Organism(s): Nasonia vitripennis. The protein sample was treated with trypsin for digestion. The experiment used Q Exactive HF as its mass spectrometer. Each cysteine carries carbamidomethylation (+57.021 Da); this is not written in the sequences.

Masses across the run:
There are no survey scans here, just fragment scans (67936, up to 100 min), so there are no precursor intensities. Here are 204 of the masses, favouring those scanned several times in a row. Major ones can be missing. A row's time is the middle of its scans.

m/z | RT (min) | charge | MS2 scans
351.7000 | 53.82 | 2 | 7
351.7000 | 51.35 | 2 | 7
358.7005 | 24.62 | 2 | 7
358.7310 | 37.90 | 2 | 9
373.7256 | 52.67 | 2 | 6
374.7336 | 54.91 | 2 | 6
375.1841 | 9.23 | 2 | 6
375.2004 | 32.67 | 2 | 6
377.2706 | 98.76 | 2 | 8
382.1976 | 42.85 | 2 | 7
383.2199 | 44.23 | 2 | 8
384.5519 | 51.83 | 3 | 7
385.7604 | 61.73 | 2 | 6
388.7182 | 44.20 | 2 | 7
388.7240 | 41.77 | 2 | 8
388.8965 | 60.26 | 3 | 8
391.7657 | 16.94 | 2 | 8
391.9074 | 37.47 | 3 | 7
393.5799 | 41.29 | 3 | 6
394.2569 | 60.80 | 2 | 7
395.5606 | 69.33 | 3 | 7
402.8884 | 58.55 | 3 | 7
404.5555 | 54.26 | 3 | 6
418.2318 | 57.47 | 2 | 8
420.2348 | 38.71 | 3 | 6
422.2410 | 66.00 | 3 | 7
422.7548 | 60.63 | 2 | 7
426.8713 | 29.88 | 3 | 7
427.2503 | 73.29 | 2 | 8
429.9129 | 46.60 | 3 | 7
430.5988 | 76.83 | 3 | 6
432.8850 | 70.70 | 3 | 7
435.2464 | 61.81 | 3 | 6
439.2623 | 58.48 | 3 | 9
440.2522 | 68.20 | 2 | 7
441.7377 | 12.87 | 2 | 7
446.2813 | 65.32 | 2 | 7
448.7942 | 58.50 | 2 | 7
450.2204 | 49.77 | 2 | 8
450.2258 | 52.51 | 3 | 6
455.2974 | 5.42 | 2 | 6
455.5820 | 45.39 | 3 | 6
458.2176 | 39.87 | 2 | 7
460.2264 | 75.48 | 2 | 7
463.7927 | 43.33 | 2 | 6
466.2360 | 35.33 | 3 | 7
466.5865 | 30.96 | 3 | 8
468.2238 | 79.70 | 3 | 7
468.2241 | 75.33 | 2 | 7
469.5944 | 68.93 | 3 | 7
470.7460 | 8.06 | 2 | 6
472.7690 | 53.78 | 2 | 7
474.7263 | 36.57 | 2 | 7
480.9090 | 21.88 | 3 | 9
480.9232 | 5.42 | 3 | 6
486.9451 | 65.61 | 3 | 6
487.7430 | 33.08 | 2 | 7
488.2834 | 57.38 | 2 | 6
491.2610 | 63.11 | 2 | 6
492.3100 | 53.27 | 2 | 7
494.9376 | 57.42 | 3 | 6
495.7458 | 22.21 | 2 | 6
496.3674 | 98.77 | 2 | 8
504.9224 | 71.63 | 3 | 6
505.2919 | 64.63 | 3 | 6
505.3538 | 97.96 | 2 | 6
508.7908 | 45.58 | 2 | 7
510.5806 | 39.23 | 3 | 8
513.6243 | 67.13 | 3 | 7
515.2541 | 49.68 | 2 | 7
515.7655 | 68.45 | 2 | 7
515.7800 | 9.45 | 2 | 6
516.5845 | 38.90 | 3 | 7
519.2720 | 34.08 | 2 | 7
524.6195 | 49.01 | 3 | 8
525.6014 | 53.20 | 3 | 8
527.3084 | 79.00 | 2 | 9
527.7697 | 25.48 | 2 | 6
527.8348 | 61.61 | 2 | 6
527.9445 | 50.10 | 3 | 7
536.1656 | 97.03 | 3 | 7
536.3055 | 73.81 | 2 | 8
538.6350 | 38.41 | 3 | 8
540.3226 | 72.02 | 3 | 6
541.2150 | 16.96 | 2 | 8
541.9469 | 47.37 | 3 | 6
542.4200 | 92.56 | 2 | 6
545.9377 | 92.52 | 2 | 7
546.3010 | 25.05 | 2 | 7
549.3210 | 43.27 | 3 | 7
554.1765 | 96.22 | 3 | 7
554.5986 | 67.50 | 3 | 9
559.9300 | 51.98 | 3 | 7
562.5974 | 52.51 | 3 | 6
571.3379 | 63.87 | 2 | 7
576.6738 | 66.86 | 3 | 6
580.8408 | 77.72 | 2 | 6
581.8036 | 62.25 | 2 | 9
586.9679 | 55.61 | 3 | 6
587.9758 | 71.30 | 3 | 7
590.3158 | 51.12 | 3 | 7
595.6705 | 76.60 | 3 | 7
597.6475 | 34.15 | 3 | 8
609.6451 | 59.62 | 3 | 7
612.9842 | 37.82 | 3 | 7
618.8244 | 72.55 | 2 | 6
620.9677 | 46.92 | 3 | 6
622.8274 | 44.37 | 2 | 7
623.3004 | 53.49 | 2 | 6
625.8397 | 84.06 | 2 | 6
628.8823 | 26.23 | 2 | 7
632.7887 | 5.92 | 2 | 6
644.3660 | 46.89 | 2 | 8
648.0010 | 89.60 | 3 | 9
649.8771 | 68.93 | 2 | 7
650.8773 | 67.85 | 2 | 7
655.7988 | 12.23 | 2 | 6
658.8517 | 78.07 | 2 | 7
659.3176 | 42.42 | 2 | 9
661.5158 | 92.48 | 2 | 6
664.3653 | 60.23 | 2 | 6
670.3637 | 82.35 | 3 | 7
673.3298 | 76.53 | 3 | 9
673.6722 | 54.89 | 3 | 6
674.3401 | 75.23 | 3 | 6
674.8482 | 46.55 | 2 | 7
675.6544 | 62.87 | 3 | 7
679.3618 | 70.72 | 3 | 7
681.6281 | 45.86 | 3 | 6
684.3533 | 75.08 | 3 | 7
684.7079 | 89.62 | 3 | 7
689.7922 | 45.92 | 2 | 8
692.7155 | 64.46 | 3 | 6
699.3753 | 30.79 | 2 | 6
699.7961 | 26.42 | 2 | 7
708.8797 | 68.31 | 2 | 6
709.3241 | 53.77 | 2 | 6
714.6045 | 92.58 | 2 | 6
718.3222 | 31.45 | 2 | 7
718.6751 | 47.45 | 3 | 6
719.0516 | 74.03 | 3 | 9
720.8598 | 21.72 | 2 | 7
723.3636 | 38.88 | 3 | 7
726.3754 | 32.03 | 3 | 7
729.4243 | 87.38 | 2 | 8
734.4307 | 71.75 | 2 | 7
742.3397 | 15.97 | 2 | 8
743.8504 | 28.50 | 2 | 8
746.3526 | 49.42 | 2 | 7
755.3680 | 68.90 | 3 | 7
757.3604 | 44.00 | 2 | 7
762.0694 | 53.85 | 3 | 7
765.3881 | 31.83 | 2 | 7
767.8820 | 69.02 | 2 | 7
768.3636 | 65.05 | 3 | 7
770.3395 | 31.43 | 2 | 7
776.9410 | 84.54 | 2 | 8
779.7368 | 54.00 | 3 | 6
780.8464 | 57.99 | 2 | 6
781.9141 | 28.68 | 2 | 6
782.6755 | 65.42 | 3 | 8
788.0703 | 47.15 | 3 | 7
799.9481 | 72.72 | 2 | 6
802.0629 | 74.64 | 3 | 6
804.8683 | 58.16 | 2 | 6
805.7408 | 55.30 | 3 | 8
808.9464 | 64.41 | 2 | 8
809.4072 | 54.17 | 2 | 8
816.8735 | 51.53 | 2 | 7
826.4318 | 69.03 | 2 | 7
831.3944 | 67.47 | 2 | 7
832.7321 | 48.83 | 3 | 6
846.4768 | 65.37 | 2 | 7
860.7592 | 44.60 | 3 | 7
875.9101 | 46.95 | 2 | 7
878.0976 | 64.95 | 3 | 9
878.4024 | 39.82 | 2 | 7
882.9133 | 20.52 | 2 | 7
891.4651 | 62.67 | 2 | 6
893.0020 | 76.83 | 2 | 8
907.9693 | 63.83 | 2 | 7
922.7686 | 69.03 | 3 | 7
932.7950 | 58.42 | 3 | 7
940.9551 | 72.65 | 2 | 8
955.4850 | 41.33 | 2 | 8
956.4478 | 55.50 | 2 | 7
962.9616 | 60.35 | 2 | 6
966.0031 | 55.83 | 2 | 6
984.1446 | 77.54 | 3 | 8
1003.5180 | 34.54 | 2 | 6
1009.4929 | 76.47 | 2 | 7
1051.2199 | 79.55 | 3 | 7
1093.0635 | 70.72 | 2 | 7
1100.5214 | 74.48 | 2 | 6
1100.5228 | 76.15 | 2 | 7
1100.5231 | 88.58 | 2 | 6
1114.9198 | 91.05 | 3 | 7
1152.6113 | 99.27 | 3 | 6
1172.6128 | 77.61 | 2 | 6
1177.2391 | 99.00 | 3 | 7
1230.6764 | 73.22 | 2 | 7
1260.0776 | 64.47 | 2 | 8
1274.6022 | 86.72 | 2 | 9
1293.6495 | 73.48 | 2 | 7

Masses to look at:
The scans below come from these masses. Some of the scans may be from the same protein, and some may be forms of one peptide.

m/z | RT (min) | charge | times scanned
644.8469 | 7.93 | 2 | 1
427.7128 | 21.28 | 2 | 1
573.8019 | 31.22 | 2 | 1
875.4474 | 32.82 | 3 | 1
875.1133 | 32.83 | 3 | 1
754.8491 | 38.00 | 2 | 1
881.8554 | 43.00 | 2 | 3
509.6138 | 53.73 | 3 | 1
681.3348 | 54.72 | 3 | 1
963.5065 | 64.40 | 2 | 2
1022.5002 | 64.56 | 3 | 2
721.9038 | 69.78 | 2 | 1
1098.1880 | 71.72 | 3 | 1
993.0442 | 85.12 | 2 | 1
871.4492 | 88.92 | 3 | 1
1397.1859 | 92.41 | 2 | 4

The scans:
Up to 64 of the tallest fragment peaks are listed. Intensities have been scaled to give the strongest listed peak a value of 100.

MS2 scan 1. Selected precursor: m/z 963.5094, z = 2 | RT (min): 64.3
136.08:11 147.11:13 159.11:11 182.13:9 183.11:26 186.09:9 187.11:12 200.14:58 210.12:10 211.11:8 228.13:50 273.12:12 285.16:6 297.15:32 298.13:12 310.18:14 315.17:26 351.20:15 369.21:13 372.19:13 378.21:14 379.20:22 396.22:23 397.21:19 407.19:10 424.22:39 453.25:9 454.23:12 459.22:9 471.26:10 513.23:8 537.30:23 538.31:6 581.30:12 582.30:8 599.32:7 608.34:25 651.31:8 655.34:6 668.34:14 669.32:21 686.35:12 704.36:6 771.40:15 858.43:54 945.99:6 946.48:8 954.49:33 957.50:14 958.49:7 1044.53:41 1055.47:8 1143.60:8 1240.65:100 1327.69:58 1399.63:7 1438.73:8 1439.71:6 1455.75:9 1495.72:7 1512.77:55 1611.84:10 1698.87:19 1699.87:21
What each peak is: 147.11 -> y_1 | 310.18 -> y_2 | 424.22 -> y_3 | 537.30 -> y_4 | 608.34 -> y_5 | 771.40 -> y_6 | 858.43 -> y_7 | 957.50 -> y_8 | 1044.53 -> y_9 | 1143.60 -> y_10 | 1240.65 -> y_11 | 1327.69 -> y_12 | 1455.75 -> y_13 | 1512.77 -> y_14 | 1611.84 -> y_15 | 1698.87 -> y_16 | 228.13 -> b_2 | 315.17 -> b_3 | 471.26 -> b_5 | 599.32 -> b_6 | 686.35 -> b_7 | 407.19 -> y_3-NH3 | 655.34 -> y_12-H2O²⁺ | 1438.73 -> y_13-NH3 | 210.12 -> b_2-H2O | 211.11 -> b_2-NH3 | 297.15 -> b_3-H2O | 396.22 -> b_4-H2O | 397.21 -> b_4-NH3 | 453.25 -> b_5-H2O | 454.23 -> b_5-NH3 | 581.30 -> b_6-H2O | 668.34 -> b_7-H2O | 669.32 -> b_7-NH3 | 200.14 -> a_2 | 954.49 -> prec-H2O²⁺ | 159.11 -> internal VS-CO | 186.09 -> internal GQ | 187.11 -> internal VS | 273.12 -> internal GQS | 285.16 -> internal VGQ | 372.19 -> internal SVGQ | 136.08 -> imm(Y) | 1699.87 -> y_16 13C
Candidate: QVSVGQSPVSVSYAINYK (90%)

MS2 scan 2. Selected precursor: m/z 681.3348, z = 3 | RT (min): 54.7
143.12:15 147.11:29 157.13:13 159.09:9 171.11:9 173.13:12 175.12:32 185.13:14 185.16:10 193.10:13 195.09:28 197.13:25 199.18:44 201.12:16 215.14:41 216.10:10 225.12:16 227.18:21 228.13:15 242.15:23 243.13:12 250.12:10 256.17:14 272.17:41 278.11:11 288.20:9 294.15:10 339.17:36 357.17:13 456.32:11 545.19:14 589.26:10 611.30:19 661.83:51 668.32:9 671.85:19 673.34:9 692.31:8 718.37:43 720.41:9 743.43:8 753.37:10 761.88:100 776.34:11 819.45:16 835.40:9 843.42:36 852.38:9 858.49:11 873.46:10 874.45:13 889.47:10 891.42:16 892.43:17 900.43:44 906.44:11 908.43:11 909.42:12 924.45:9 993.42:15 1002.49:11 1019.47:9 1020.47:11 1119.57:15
What each peak is: 175.12 -> y_1 | 720.41 -> y_5 | 611.30 -> y_10²⁺ | 661.83 -> y_11²⁺ | 718.37 -> y_12²⁺ | 761.88 -> y_13²⁺ | 843.42 -> y_14²⁺ | 900.43 -> y_15²⁺ | 243.13 -> b_2 | 357.17 -> b_3 | 908.43 -> b_8 | 753.37 -> y_13-NH3²⁺ | 225.12 -> b_2-H2O | 339.17 -> b_3-H2O | 589.26 -> b_5-H2O | 891.42 -> b_8-NH3 | 1019.47 -> b_9-NH3 | 215.14 -> a_2 | 173.13 -> internal SI-CO | 201.12 -> internal SI | 216.10 -> internal SQ | 228.13 -> internal LN | 250.12 -> internal NY-CO | 278.11 -> internal NY | 892.43 -> b_8-NH3 13C | 1020.47 -> b_9-NH3 13C
Candidate: ELNYSITSQGNDEFIRR (99%)

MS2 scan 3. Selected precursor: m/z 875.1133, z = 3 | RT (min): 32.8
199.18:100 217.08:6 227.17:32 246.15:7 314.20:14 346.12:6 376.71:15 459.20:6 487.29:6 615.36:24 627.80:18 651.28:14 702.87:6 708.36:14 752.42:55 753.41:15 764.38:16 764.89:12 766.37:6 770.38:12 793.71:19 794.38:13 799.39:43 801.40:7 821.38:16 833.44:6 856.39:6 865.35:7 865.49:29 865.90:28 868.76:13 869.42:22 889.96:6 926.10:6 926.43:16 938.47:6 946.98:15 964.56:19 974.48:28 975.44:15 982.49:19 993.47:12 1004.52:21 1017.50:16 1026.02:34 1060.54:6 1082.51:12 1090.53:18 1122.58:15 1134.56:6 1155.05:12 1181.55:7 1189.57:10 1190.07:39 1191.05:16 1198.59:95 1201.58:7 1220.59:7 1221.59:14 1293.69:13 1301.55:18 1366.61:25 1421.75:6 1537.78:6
What each peak is: 246.15 -> y_2 | 487.29 -> y_4 | 615.36 -> y_5 | 752.42 -> y_6 | 376.71 -> y_6²⁺ | 865.49 -> y_7 | 964.56 -> y_8 | 1293.69 -> y_12 | 1421.75 -> y_13 | 889.96 -> y_16²⁺ | 946.98 -> y_17²⁺ | 982.49 -> y_18²⁺ | 1026.02 -> y_19²⁺ | 1090.53 -> y_20²⁺ | 1155.05 -> y_21²⁺ | 770.38 -> y_21³⁺ | 1198.59 -> y_22²⁺ | 799.39 -> y_22³⁺ | 227.17 -> b_2 | 314.20 -> b_3 | 1201.58 -> b_11 | 702.87 -> y_13-NH3²⁺ | 938.47 -> y_17-NH3²⁺ | 1017.50 -> y_19-NH3²⁺ | 1189.57 -> y_22-H2O²⁺ | 1190.07 -> y_22-NH3²⁺ | 199.18 -> a_2 | 868.76 -> prec-H2O³⁺ | 217.08 -> internal SE | 346.12 -> internal SEE | 459.20 -> internal ISEE
Candidate: LISEESANNKDQGNGTVLHQQLAR with an M+1 precursor (99%)

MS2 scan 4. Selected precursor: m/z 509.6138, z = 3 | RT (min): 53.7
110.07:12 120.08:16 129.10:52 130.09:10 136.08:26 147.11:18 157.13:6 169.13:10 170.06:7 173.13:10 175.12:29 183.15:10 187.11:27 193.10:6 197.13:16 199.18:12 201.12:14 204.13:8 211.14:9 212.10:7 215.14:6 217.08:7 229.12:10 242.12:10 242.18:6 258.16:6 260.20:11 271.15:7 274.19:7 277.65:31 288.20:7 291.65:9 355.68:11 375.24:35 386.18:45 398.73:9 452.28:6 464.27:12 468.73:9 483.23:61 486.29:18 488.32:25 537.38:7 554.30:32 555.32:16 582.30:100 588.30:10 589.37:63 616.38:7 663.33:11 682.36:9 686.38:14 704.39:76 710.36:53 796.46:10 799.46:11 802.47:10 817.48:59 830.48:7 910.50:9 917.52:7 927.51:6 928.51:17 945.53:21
What each peak is: 175.12 -> y_1 | 288.20 -> y_2 | 375.24 -> y_3 | 488.32 -> y_4 | 589.37 -> y_5 | 704.39 -> y_6 | 817.48 -> y_7 | 945.53 -> y_8 | 271.15 -> b_2 | 386.18 -> b_3 | 483.23 -> b_4 | 242.12 -> b_4²⁺ | 582.30 -> b_5 | 291.65 -> b_5²⁺ | 710.36 -> b_6 | 355.68 -> b_6²⁺ | 686.38 -> y_6-H2O | 799.46 -> y_7-H2O | 928.51 -> y_8-NH3 | 464.27 -> y_8-H2O²⁺ | 554.30 -> a_5 | 682.36 -> a_6 | 169.13 -> internal PV-CO | 173.13 -> internal LS-CO | 197.13 -> internal PV | 201.12 -> internal LS | 215.14 -> internal TL | 217.08 -> internal DT | 229.12 -> internal LD
Candidate: NRDPVQLDTLSLR (99%)

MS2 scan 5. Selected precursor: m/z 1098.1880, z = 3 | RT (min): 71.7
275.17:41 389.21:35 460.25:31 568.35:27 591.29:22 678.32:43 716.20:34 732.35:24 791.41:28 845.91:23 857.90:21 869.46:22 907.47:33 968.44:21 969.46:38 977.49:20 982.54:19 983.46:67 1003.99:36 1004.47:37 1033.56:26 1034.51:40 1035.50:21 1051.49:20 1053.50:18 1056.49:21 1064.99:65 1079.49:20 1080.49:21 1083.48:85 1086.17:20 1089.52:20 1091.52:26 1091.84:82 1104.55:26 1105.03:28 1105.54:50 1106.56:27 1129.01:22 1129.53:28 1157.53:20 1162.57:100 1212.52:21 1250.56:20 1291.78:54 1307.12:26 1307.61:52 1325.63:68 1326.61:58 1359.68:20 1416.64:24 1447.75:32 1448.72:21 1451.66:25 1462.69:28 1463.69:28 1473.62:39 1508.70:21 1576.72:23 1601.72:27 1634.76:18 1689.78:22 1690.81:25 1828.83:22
What each peak is: 275.17 -> y_3 | 389.21 -> y_4 | 460.25 -> y_5 | 591.29 -> y_6 | 678.32 -> y_7 | 791.41 -> y_8 | 977.49 -> y_9 | 1034.51 -> y_10 | 1105.54 -> y_11 | 1162.57 -> y_12 | 1325.63 -> y_13 | 1462.69 -> y_14 | 1576.72 -> y_15 | 1104.55 -> y_20²⁺ | 968.44 -> b_8 | 1083.48 -> b_9 | 1212.52 -> b_10 | 1473.62 -> b_12 | 1601.72 -> b_13 | 857.90 -> b_14²⁺ | 1828.83 -> b_15 | 983.46 -> b_16²⁺ | 1064.99 -> b_17²⁺ | 1129.01 -> b_19²⁺ | 1157.53 -> b_20²⁺ | 1250.56 -> b_21²⁺ | 1307.12 -> b_22²⁺ | 1451.66 -> b_25²⁺ | 1508.70 -> b_26²⁺ | 1307.61 -> y_13-H2O | 1056.49 -> b_17-NH3²⁺ | 1091.52 -> prec-H2O³⁺ | 1091.84 -> prec-NH3³⁺ | 1463.69 -> y_14 13C
Candidate: SIYGDRFEDENFKLNHYGAGWLSMANAGK with an M+2 precursor (99%)

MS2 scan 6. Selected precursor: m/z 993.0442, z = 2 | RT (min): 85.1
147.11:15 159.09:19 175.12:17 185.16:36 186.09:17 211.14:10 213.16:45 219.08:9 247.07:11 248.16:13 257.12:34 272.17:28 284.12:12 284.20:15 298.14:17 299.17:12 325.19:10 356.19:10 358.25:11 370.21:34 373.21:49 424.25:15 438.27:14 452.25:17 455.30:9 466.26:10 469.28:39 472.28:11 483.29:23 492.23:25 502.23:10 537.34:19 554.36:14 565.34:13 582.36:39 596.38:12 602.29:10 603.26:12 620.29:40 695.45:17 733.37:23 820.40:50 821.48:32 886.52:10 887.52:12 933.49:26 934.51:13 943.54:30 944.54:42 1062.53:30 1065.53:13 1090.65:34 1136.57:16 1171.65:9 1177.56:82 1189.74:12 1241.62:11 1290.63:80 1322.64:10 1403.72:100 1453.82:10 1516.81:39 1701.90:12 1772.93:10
What each peak is: nothing assigned
Candidate: none found

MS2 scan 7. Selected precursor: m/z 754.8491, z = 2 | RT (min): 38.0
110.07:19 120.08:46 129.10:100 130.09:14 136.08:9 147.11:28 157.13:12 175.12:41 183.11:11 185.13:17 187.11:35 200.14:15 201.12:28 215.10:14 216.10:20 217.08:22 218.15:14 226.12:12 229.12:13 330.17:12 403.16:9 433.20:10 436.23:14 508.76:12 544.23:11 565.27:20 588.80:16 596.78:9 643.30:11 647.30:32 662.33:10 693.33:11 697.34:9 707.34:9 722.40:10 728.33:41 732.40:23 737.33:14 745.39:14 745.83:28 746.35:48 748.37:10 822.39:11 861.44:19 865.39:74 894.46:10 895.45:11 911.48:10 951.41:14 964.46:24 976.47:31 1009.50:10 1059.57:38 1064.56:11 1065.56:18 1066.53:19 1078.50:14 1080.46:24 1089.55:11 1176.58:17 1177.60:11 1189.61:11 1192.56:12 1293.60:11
What each peak is: 175.12 -> y_1 | 693.33 -> y_6 | 822.39 -> y_7 | 951.41 -> y_8 | 1080.46 -> y_9 | 217.08 -> b_2 | 745.83 -> prec-H2O²⁺ | 136.08 -> imm(Y)
Candidate: SELVEEESGNPYR (80%)
Looks chimeric with: EGFSLDEGTKAAER [z=2] - 732.40 -> y_7 | 976.47 -> y_9 | 1089.55 -> y_10 | 1176.58 -> y_11

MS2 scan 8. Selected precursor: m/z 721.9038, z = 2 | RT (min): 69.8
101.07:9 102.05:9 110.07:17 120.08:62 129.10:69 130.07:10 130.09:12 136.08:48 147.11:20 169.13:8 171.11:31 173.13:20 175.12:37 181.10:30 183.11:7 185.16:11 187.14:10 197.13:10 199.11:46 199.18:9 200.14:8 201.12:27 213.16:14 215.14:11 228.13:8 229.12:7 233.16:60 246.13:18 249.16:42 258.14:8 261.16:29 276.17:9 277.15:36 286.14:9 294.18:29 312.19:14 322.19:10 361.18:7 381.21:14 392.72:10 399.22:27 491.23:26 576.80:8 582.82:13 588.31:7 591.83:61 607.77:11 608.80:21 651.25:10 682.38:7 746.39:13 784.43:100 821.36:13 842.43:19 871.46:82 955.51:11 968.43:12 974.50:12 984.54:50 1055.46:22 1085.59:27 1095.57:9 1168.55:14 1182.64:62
What each peak is: 175.12 -> y_1 | 361.18 -> y_3 | 588.31 -> y_5 | 784.43 -> y_7 | 392.72 -> y_7²⁺ | 871.46 -> y_8 | 984.54 -> y_9 | 1085.59 -> y_10 | 1182.64 -> y_11 | 591.83 -> y_11²⁺ | 261.16 -> b_2 | 582.82 -> y_11-H2O²⁺ | 233.16 -> a_2 | 169.13 -> internal PV-CO | 171.11 -> internal VA | 173.13 -> internal LS-CO | 181.10 -> internal PT-H2O | 183.11 -> internal LS-H2O | 187.14 -> internal TL-CO | 197.13 -> internal PV | 199.11 -> internal PT | 200.14 -> internal VQ-CO | 201.12 -> internal LS | 215.14 -> internal TL | 228.13 -> internal VQ | 286.14 -> internal VAD | 294.18 -> internal IPT-H2O | 312.19 -> internal IPT | 399.22 -> internal PTLS | 101.07 -> imm(Q) | 120.08 -> imm(F)
Candidate: FIPTLSPVQVADR (99%)
Looks chimeric with: IYLSFVACPCSK [z=2] - 147.11 -> y_1 | 277.15 -> b_2 | 491.23 -> y_4 | 651.25 -> y_5 | 821.36 -> y_7 | 968.43 -> y_8 | 1055.46 -> y_9 | 1168.55 -> y_10

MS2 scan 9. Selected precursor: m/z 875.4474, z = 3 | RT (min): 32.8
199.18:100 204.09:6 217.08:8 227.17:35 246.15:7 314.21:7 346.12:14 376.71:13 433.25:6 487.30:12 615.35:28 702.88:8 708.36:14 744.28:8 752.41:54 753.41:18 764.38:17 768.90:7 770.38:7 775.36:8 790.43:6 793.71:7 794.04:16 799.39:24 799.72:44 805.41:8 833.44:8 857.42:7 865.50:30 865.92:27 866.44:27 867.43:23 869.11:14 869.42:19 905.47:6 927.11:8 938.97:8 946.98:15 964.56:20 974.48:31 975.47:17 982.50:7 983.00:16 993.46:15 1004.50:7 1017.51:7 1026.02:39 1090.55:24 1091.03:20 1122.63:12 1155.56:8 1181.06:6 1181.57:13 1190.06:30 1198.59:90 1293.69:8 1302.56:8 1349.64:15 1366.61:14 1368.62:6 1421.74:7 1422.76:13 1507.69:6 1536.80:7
What each peak is: 246.15 -> y_2 | 487.30 -> y_4 | 615.35 -> y_5 | 752.41 -> y_6 | 376.71 -> y_6²⁺ | 865.50 -> y_7 | 433.25 -> y_7²⁺ | 964.56 -> y_8 | 1122.63 -> y_10 | 1293.69 -> y_12 | 1421.74 -> y_13 | 1536.80 -> y_14 | 768.90 -> y_14²⁺ | 946.98 -> y_17²⁺ | 982.50 -> y_18²⁺ | 1026.02 -> y_19²⁺ | 1090.55 -> y_20²⁺ | 1198.59 -> y_22²⁺ | 799.39 -> y_22³⁺ | 227.17 -> b_2 | 314.21 -> b_3 | 1004.50 -> b_19²⁺ | 702.88 -> y_13-NH3²⁺ | 1017.51 -> y_19-NH3²⁺ | 1190.06 -> y_22-NH3²⁺ | 1368.62 -> b_13-H2O | 199.18 -> a_2 | 869.11 -> prec-NH3³⁺ | 217.08 -> internal SE | 346.12 -> internal SEE | 799.72 -> y_22³⁺ 13C | 983.00 -> y_18²⁺ 13C
Candidate: LISEESANNKDQGNGTVLHQQLAR with an M+2 precursor (99%)

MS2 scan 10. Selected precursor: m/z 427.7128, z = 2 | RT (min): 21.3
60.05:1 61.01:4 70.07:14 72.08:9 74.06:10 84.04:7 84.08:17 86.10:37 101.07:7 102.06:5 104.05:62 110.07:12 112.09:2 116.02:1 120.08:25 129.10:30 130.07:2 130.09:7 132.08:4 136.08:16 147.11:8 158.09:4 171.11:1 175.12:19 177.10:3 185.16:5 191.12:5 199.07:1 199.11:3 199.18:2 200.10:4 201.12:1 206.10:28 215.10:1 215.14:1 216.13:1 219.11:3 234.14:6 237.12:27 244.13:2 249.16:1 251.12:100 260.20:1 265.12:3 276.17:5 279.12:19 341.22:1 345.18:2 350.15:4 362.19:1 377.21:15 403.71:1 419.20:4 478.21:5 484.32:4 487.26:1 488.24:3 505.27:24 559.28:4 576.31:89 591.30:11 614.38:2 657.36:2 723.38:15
What each peak is: 175.12 -> y_1 | 276.17 -> y_2 | 377.21 -> y_3 | 505.27 -> y_4 | 576.31 -> y_5 | 723.38 -> y_6 | 362.19 -> y_6²⁺ | 279.12 -> b_2 | 350.15 -> b_3 | 478.21 -> b_4 | 158.09 -> y_1-NH3 | 487.26 -> y_4-H2O | 488.24 -> y_4-NH3 | 244.13 -> y_4-H2O²⁺ | 559.28 -> y_5-NH3 | 251.12 -> a_2 | 419.20 -> prec-NH3²⁺ | 191.12 -> internal FA-CO | 200.10 -> internal AQ | 219.11 -> internal FA | 74.06 -> imm(T) | 84.04 -> imm(Q-NH3) | 101.07 -> imm(Q) | 104.05 -> imm(M) | 112.09 -> imm(R-NH3) | 120.08 -> imm(F)
Candidate: MFAQTTR (99%)

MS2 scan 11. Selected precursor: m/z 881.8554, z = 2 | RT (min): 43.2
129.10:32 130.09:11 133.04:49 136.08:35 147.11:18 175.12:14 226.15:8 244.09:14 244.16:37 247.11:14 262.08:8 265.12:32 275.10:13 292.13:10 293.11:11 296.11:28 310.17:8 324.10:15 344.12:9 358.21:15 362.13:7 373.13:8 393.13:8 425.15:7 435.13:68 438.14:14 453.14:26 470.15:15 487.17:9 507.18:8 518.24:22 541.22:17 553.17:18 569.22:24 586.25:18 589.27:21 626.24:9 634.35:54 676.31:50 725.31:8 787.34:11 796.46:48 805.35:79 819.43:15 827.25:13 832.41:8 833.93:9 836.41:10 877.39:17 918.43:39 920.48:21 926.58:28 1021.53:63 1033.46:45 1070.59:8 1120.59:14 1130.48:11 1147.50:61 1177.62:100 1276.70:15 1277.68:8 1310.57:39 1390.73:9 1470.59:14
What each peak is: 147.11 -> y_1 | 244.16 -> y_2 | 358.21 -> y_3 | 518.24 -> y_4 | 589.27 -> y_5 | 676.31 -> y_6 | 805.35 -> y_7 | 918.43 -> y_8 | 1033.46 -> y_9 | 1147.50 -> y_10 | 1310.57 -> y_11 | 1470.59 -> y_12 | 293.11 -> b_2 | 453.14 -> b_3 | 129.10 -> y_1-H2O | 130.09 -> y_1-NH3 | 226.15 -> y_2-H2O | 787.34 -> y_7-H2O | 1130.48 -> y_10-NH3 | 275.10 -> b_2-H2O | 435.13 -> b_3-H2O | 265.12 -> a_2 | 425.15 -> a_3 | 296.11 -> internal YC-CO | 324.10 -> internal YC | 438.14 -> internal CYN | 553.17 -> internal CYND | 133.04 -> imm(C(cam)) | 136.08 -> imm(Y)
Candidate: EYCYNDIESACNPK (99%)

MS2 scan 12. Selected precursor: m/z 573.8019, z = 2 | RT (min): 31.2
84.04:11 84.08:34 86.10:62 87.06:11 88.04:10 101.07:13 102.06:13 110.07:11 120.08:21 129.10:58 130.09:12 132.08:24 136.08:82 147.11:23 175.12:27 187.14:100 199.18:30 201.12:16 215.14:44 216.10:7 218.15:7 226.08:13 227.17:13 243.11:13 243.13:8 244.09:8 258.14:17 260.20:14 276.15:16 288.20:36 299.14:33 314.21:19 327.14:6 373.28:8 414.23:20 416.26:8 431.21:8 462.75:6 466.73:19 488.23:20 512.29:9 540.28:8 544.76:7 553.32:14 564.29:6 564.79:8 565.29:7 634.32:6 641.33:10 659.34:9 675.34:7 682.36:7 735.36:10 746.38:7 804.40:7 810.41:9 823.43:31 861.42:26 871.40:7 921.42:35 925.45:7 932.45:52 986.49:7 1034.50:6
What each peak is: 175.12 -> y_1 | 288.20 -> y_2 | 540.28 -> y_4 | 641.33 -> y_5 | 804.40 -> y_6 | 861.42 -> y_7 | 431.21 -> y_7²⁺ | 932.45 -> y_8 | 466.73 -> y_8²⁺ | 215.14 -> b_2 | 187.14 -> a_2 | 564.79 -> prec-H2O²⁺ | 565.29 -> prec-NH3²⁺ | 86.10 -> imm(L/I) | 88.04 -> imm(D) | 110.07 -> imm(H) | 136.08 -> imm(Y)
Candidate: TLAGYTHDLR (90%)
Looks chimeric with: NQFNEYDQEHQIR [z=3] - 243.11 -> b_2 | 416.26 -> y_3 | 553.32 -> y_4 | 682.36 -> y_5 | 810.41 -> y_6 | 925.45 -> y_7

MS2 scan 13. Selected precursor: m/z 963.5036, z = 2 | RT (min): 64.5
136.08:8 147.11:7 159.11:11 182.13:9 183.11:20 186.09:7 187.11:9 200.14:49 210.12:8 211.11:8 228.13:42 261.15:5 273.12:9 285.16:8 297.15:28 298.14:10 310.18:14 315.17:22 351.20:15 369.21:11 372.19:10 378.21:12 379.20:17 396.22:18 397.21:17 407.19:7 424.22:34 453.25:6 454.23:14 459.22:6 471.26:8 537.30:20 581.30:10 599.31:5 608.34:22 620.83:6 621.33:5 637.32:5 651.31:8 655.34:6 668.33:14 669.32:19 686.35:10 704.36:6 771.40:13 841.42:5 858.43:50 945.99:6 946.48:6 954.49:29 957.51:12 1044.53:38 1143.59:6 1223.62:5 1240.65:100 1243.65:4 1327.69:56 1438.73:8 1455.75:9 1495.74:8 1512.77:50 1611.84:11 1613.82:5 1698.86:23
The same precursor as scan 1 and at about the same time. The peaks in common include scan 1's y_9, y_10, y_11, y_12, y_13, y_14, y_15 and y_16.
What each peak is: 147.11 -> y_1 | 310.18 -> y_2 | 424.22 -> y_3 | 537.30 -> y_4 | 608.34 -> y_5 | 771.40 -> y_6 | 858.43 -> y_7 | 957.51 -> y_8 | 1044.53 -> y_9 | 1143.59 -> y_10 | 1240.65 -> y_11 | 620.83 -> y_11²⁺ | 1327.69 -> y_12 | 1455.75 -> y_13 | 1512.77 -> y_14 | 1611.84 -> y_15 | 1698.86 -> y_16 | 228.13 -> b_2 | 315.17 -> b_3 | 471.26 -> b_5 | 599.31 -> b_6 | 686.35 -> b_7 | 407.19 -> y_3-NH3 | 841.42 -> y_7-NH3 | 1223.62 -> y_11-NH3 | 655.34 -> y_12-H2O²⁺ | 1438.73 -> y_13-NH3 | 1495.74 -> y_14-NH3 | 210.12 -> b_2-H2O | 211.11 -> b_2-NH3 | 297.15 -> b_3-H2O | 298.14 -> b_3-NH3 | 396.22 -> b_4-H2O | 397.21 -> b_4-NH3 | 453.25 -> b_5-H2O | 454.23 -> b_5-NH3 | 581.30 -> b_6-H2O | 668.33 -> b_7-H2O | 669.32 -> b_7-NH3 | 200.14 -> a_2 | 954.49 -> prec-H2O²⁺ | 159.11 -> internal VS-CO | 186.09 -> internal GQ | 187.11 -> internal VS | 273.12 -> internal GQS | 285.16 -> internal VGQ | 372.19 -> internal SVGQ | 136.08 -> imm(Y)
Candidate: QVSVGQSPVSVSYAINYK (99%)

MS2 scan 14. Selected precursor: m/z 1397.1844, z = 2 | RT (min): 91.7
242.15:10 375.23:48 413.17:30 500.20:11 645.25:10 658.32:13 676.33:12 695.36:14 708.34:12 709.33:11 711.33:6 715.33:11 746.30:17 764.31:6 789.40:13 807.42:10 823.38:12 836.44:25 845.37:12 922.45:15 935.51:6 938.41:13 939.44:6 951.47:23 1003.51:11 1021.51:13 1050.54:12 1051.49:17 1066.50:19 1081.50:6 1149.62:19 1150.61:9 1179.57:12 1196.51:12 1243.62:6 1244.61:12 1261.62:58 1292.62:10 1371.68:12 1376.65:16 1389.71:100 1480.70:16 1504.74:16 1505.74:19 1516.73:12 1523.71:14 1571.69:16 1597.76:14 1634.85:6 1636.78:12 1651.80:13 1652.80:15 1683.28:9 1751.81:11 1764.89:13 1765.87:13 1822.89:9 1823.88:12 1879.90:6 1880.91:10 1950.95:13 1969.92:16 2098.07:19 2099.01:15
What each peak is: nothing assigned
Candidate: none found

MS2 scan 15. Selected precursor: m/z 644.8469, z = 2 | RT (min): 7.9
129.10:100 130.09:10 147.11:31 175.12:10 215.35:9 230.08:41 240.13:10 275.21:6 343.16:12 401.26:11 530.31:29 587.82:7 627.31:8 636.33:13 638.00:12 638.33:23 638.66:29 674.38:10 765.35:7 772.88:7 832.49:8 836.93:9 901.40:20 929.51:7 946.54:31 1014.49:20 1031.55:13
What each peak is: 147.11 -> y_1 | 275.21 -> y_2 | 832.49 -> y_7 | 946.54 -> y_8 | 530.31 -> y_9²⁺ | 587.82 -> y_10²⁺ | 230.08 -> b_2 | 343.16 -> b_3 | 901.40 -> b_8 | 1014.49 -> b_9 | 129.10 -> y_1-H2O | 130.09 -> y_1-NH3 | 929.51 -> y_8-NH3 | 636.33 -> prec-NH3²⁺
Candidate: NDINNSKDIKK (99%)

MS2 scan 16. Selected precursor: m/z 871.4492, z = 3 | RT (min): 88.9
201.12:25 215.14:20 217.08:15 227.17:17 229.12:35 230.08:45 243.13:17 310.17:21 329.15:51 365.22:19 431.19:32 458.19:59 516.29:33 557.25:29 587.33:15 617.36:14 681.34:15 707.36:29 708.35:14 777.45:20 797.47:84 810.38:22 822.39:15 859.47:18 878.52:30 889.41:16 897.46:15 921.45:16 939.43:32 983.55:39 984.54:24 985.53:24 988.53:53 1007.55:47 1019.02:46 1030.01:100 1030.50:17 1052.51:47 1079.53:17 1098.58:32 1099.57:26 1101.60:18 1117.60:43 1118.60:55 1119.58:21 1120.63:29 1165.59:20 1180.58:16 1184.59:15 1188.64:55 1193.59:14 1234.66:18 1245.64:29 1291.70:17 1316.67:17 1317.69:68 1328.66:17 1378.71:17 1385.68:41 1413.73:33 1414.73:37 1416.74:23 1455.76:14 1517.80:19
What each peak is: nothing assigned
Candidate: unassigned
Several fragments fit a peptide of similar m/z: IDVPAFDWPIAPFPR [z=2] - 229.12 -> b_2 | 516.29 -> y_4 | 587.33 -> y_5 | 797.47 -> y_7 | 983.55 -> y_8 | 1245.64 -> y_10 | 1316.67 -> y_11 | 1413.73 -> y_12

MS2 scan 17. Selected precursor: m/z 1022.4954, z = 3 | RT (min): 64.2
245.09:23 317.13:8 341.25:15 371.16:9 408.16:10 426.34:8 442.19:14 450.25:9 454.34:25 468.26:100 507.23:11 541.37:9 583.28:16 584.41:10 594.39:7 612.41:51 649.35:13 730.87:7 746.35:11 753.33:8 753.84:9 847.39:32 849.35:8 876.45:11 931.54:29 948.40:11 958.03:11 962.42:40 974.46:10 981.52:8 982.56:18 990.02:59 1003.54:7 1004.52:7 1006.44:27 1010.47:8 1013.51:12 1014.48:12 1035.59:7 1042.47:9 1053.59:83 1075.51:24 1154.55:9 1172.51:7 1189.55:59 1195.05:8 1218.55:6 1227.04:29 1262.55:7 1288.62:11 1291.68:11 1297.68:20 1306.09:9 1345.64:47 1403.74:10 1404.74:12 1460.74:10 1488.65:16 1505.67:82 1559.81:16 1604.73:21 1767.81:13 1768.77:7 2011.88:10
What each peak is: nothing assigned
Candidate: no peptide assigned
Several fragments fit a peptide of similar m/z: KVIISAPSADAPM[+15.9949]YVCGVNLDTYDPSHK [z=3] - 341.25 -> b_3 | 454.34 -> b_4 | 468.26 -> y_4 | 541.37 -> b_5 | 583.28 -> y_5 | 612.41 -> b_6 | 746.35 -> y_6 | 847.39 -> y_7 | 962.42 -> y_8 | 982.56 -> b_10 | 1053.59 -> b_11 | 1075.51 -> y_9 | 1189.55 -> y_10 | 1288.62 -> y_11 | 1297.68 -> b_13 | 1345.64 -> y_12 | 1460.74 -> b_14 | 1505.67 -> y_13 | 1559.81 -> b_15 | 1604.73 -> y_14 | 2011.88 -> y_17

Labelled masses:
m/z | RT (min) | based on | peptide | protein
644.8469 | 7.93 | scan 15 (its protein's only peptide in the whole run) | NDINNSKDIKK | Fasciclin-3 (A0A7M7QMZ1) (rests on one peptide)
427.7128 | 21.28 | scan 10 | MFAQTTR | Major facilitator superfamily associated domain-containing protein (A0A7M7T6B8)
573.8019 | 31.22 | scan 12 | TLAGYTHDLR | Ferritin (A0A7M7R1Q0)
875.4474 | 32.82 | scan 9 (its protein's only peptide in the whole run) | LISEESANNKDQGNGTVLHQQLAR with an M+2 precursor | Uncharacterized protein (A0A7M7R0W8) (rests on one peptide)
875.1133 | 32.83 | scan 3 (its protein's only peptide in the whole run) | LISEESANNKDQGNGTVLHQQLAR with an M+1 precursor | Uncharacterized protein (A0A7M7R0W8) (rests on one peptide)
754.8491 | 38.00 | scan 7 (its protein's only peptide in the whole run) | SELVEEESGNPYR (uncertain) | Cerebellar degeneration-related protein 2-like (A0A7M7HHT1), if the peptide is right (rests on one peptide)
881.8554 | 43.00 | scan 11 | EYCYNDIESACNPK | Ferritin (A0A7M7R1Q0)
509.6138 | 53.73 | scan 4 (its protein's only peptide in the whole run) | NRDPVQLDTLSLR | Small nuclear ribonucleoprotein Sm D1 (A0A7M7H562) (rests on one peptide)
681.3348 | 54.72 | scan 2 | ELNYSITSQGNDEFIRR | Major facilitator superfamily associated domain-containing protein (A0A7M7T6B8)
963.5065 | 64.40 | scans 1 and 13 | QVSVGQSPVSVSYAINYK | Major facilitator superfamily associated domain-containing protein (A0A7M7T6B8)
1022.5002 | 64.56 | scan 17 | not assigned | -
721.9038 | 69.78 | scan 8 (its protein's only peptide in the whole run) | FIPTLSPVQVADR | Uncharacterized protein (A0A7M7R0W8) (rests on one peptide)
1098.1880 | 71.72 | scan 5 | SIYGDRFEDENFKLNHYGAGWLSMANAGK with an M+2 precursor | Peptidyl-prolyl cis-trans isomerase (A0A7M7GIP1)
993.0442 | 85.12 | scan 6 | not assigned | -
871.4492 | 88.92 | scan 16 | not assigned | -
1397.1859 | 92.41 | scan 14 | not assigned | -

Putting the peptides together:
- Scans 1, 2, 10 and 13: 3 peptides of Major facilitator superfamily associated domain-containing protein (A0A7M7T6B8). These scans cover residues 383-400, 584-590 and 870-886 of its 928 residues.
- Scans 3, 8 and 9: 2 peptides of Uncharacterized protein (A0A7M7R0W8). These scans cover residues 244-256 and 322-345 of its 354 residues.
- Scans 11 and 12: 2 peptides of Ferritin (100122197, A0A7M7R1Q0). These scans cover residues 17-30 and 190-199 of its 221 residues.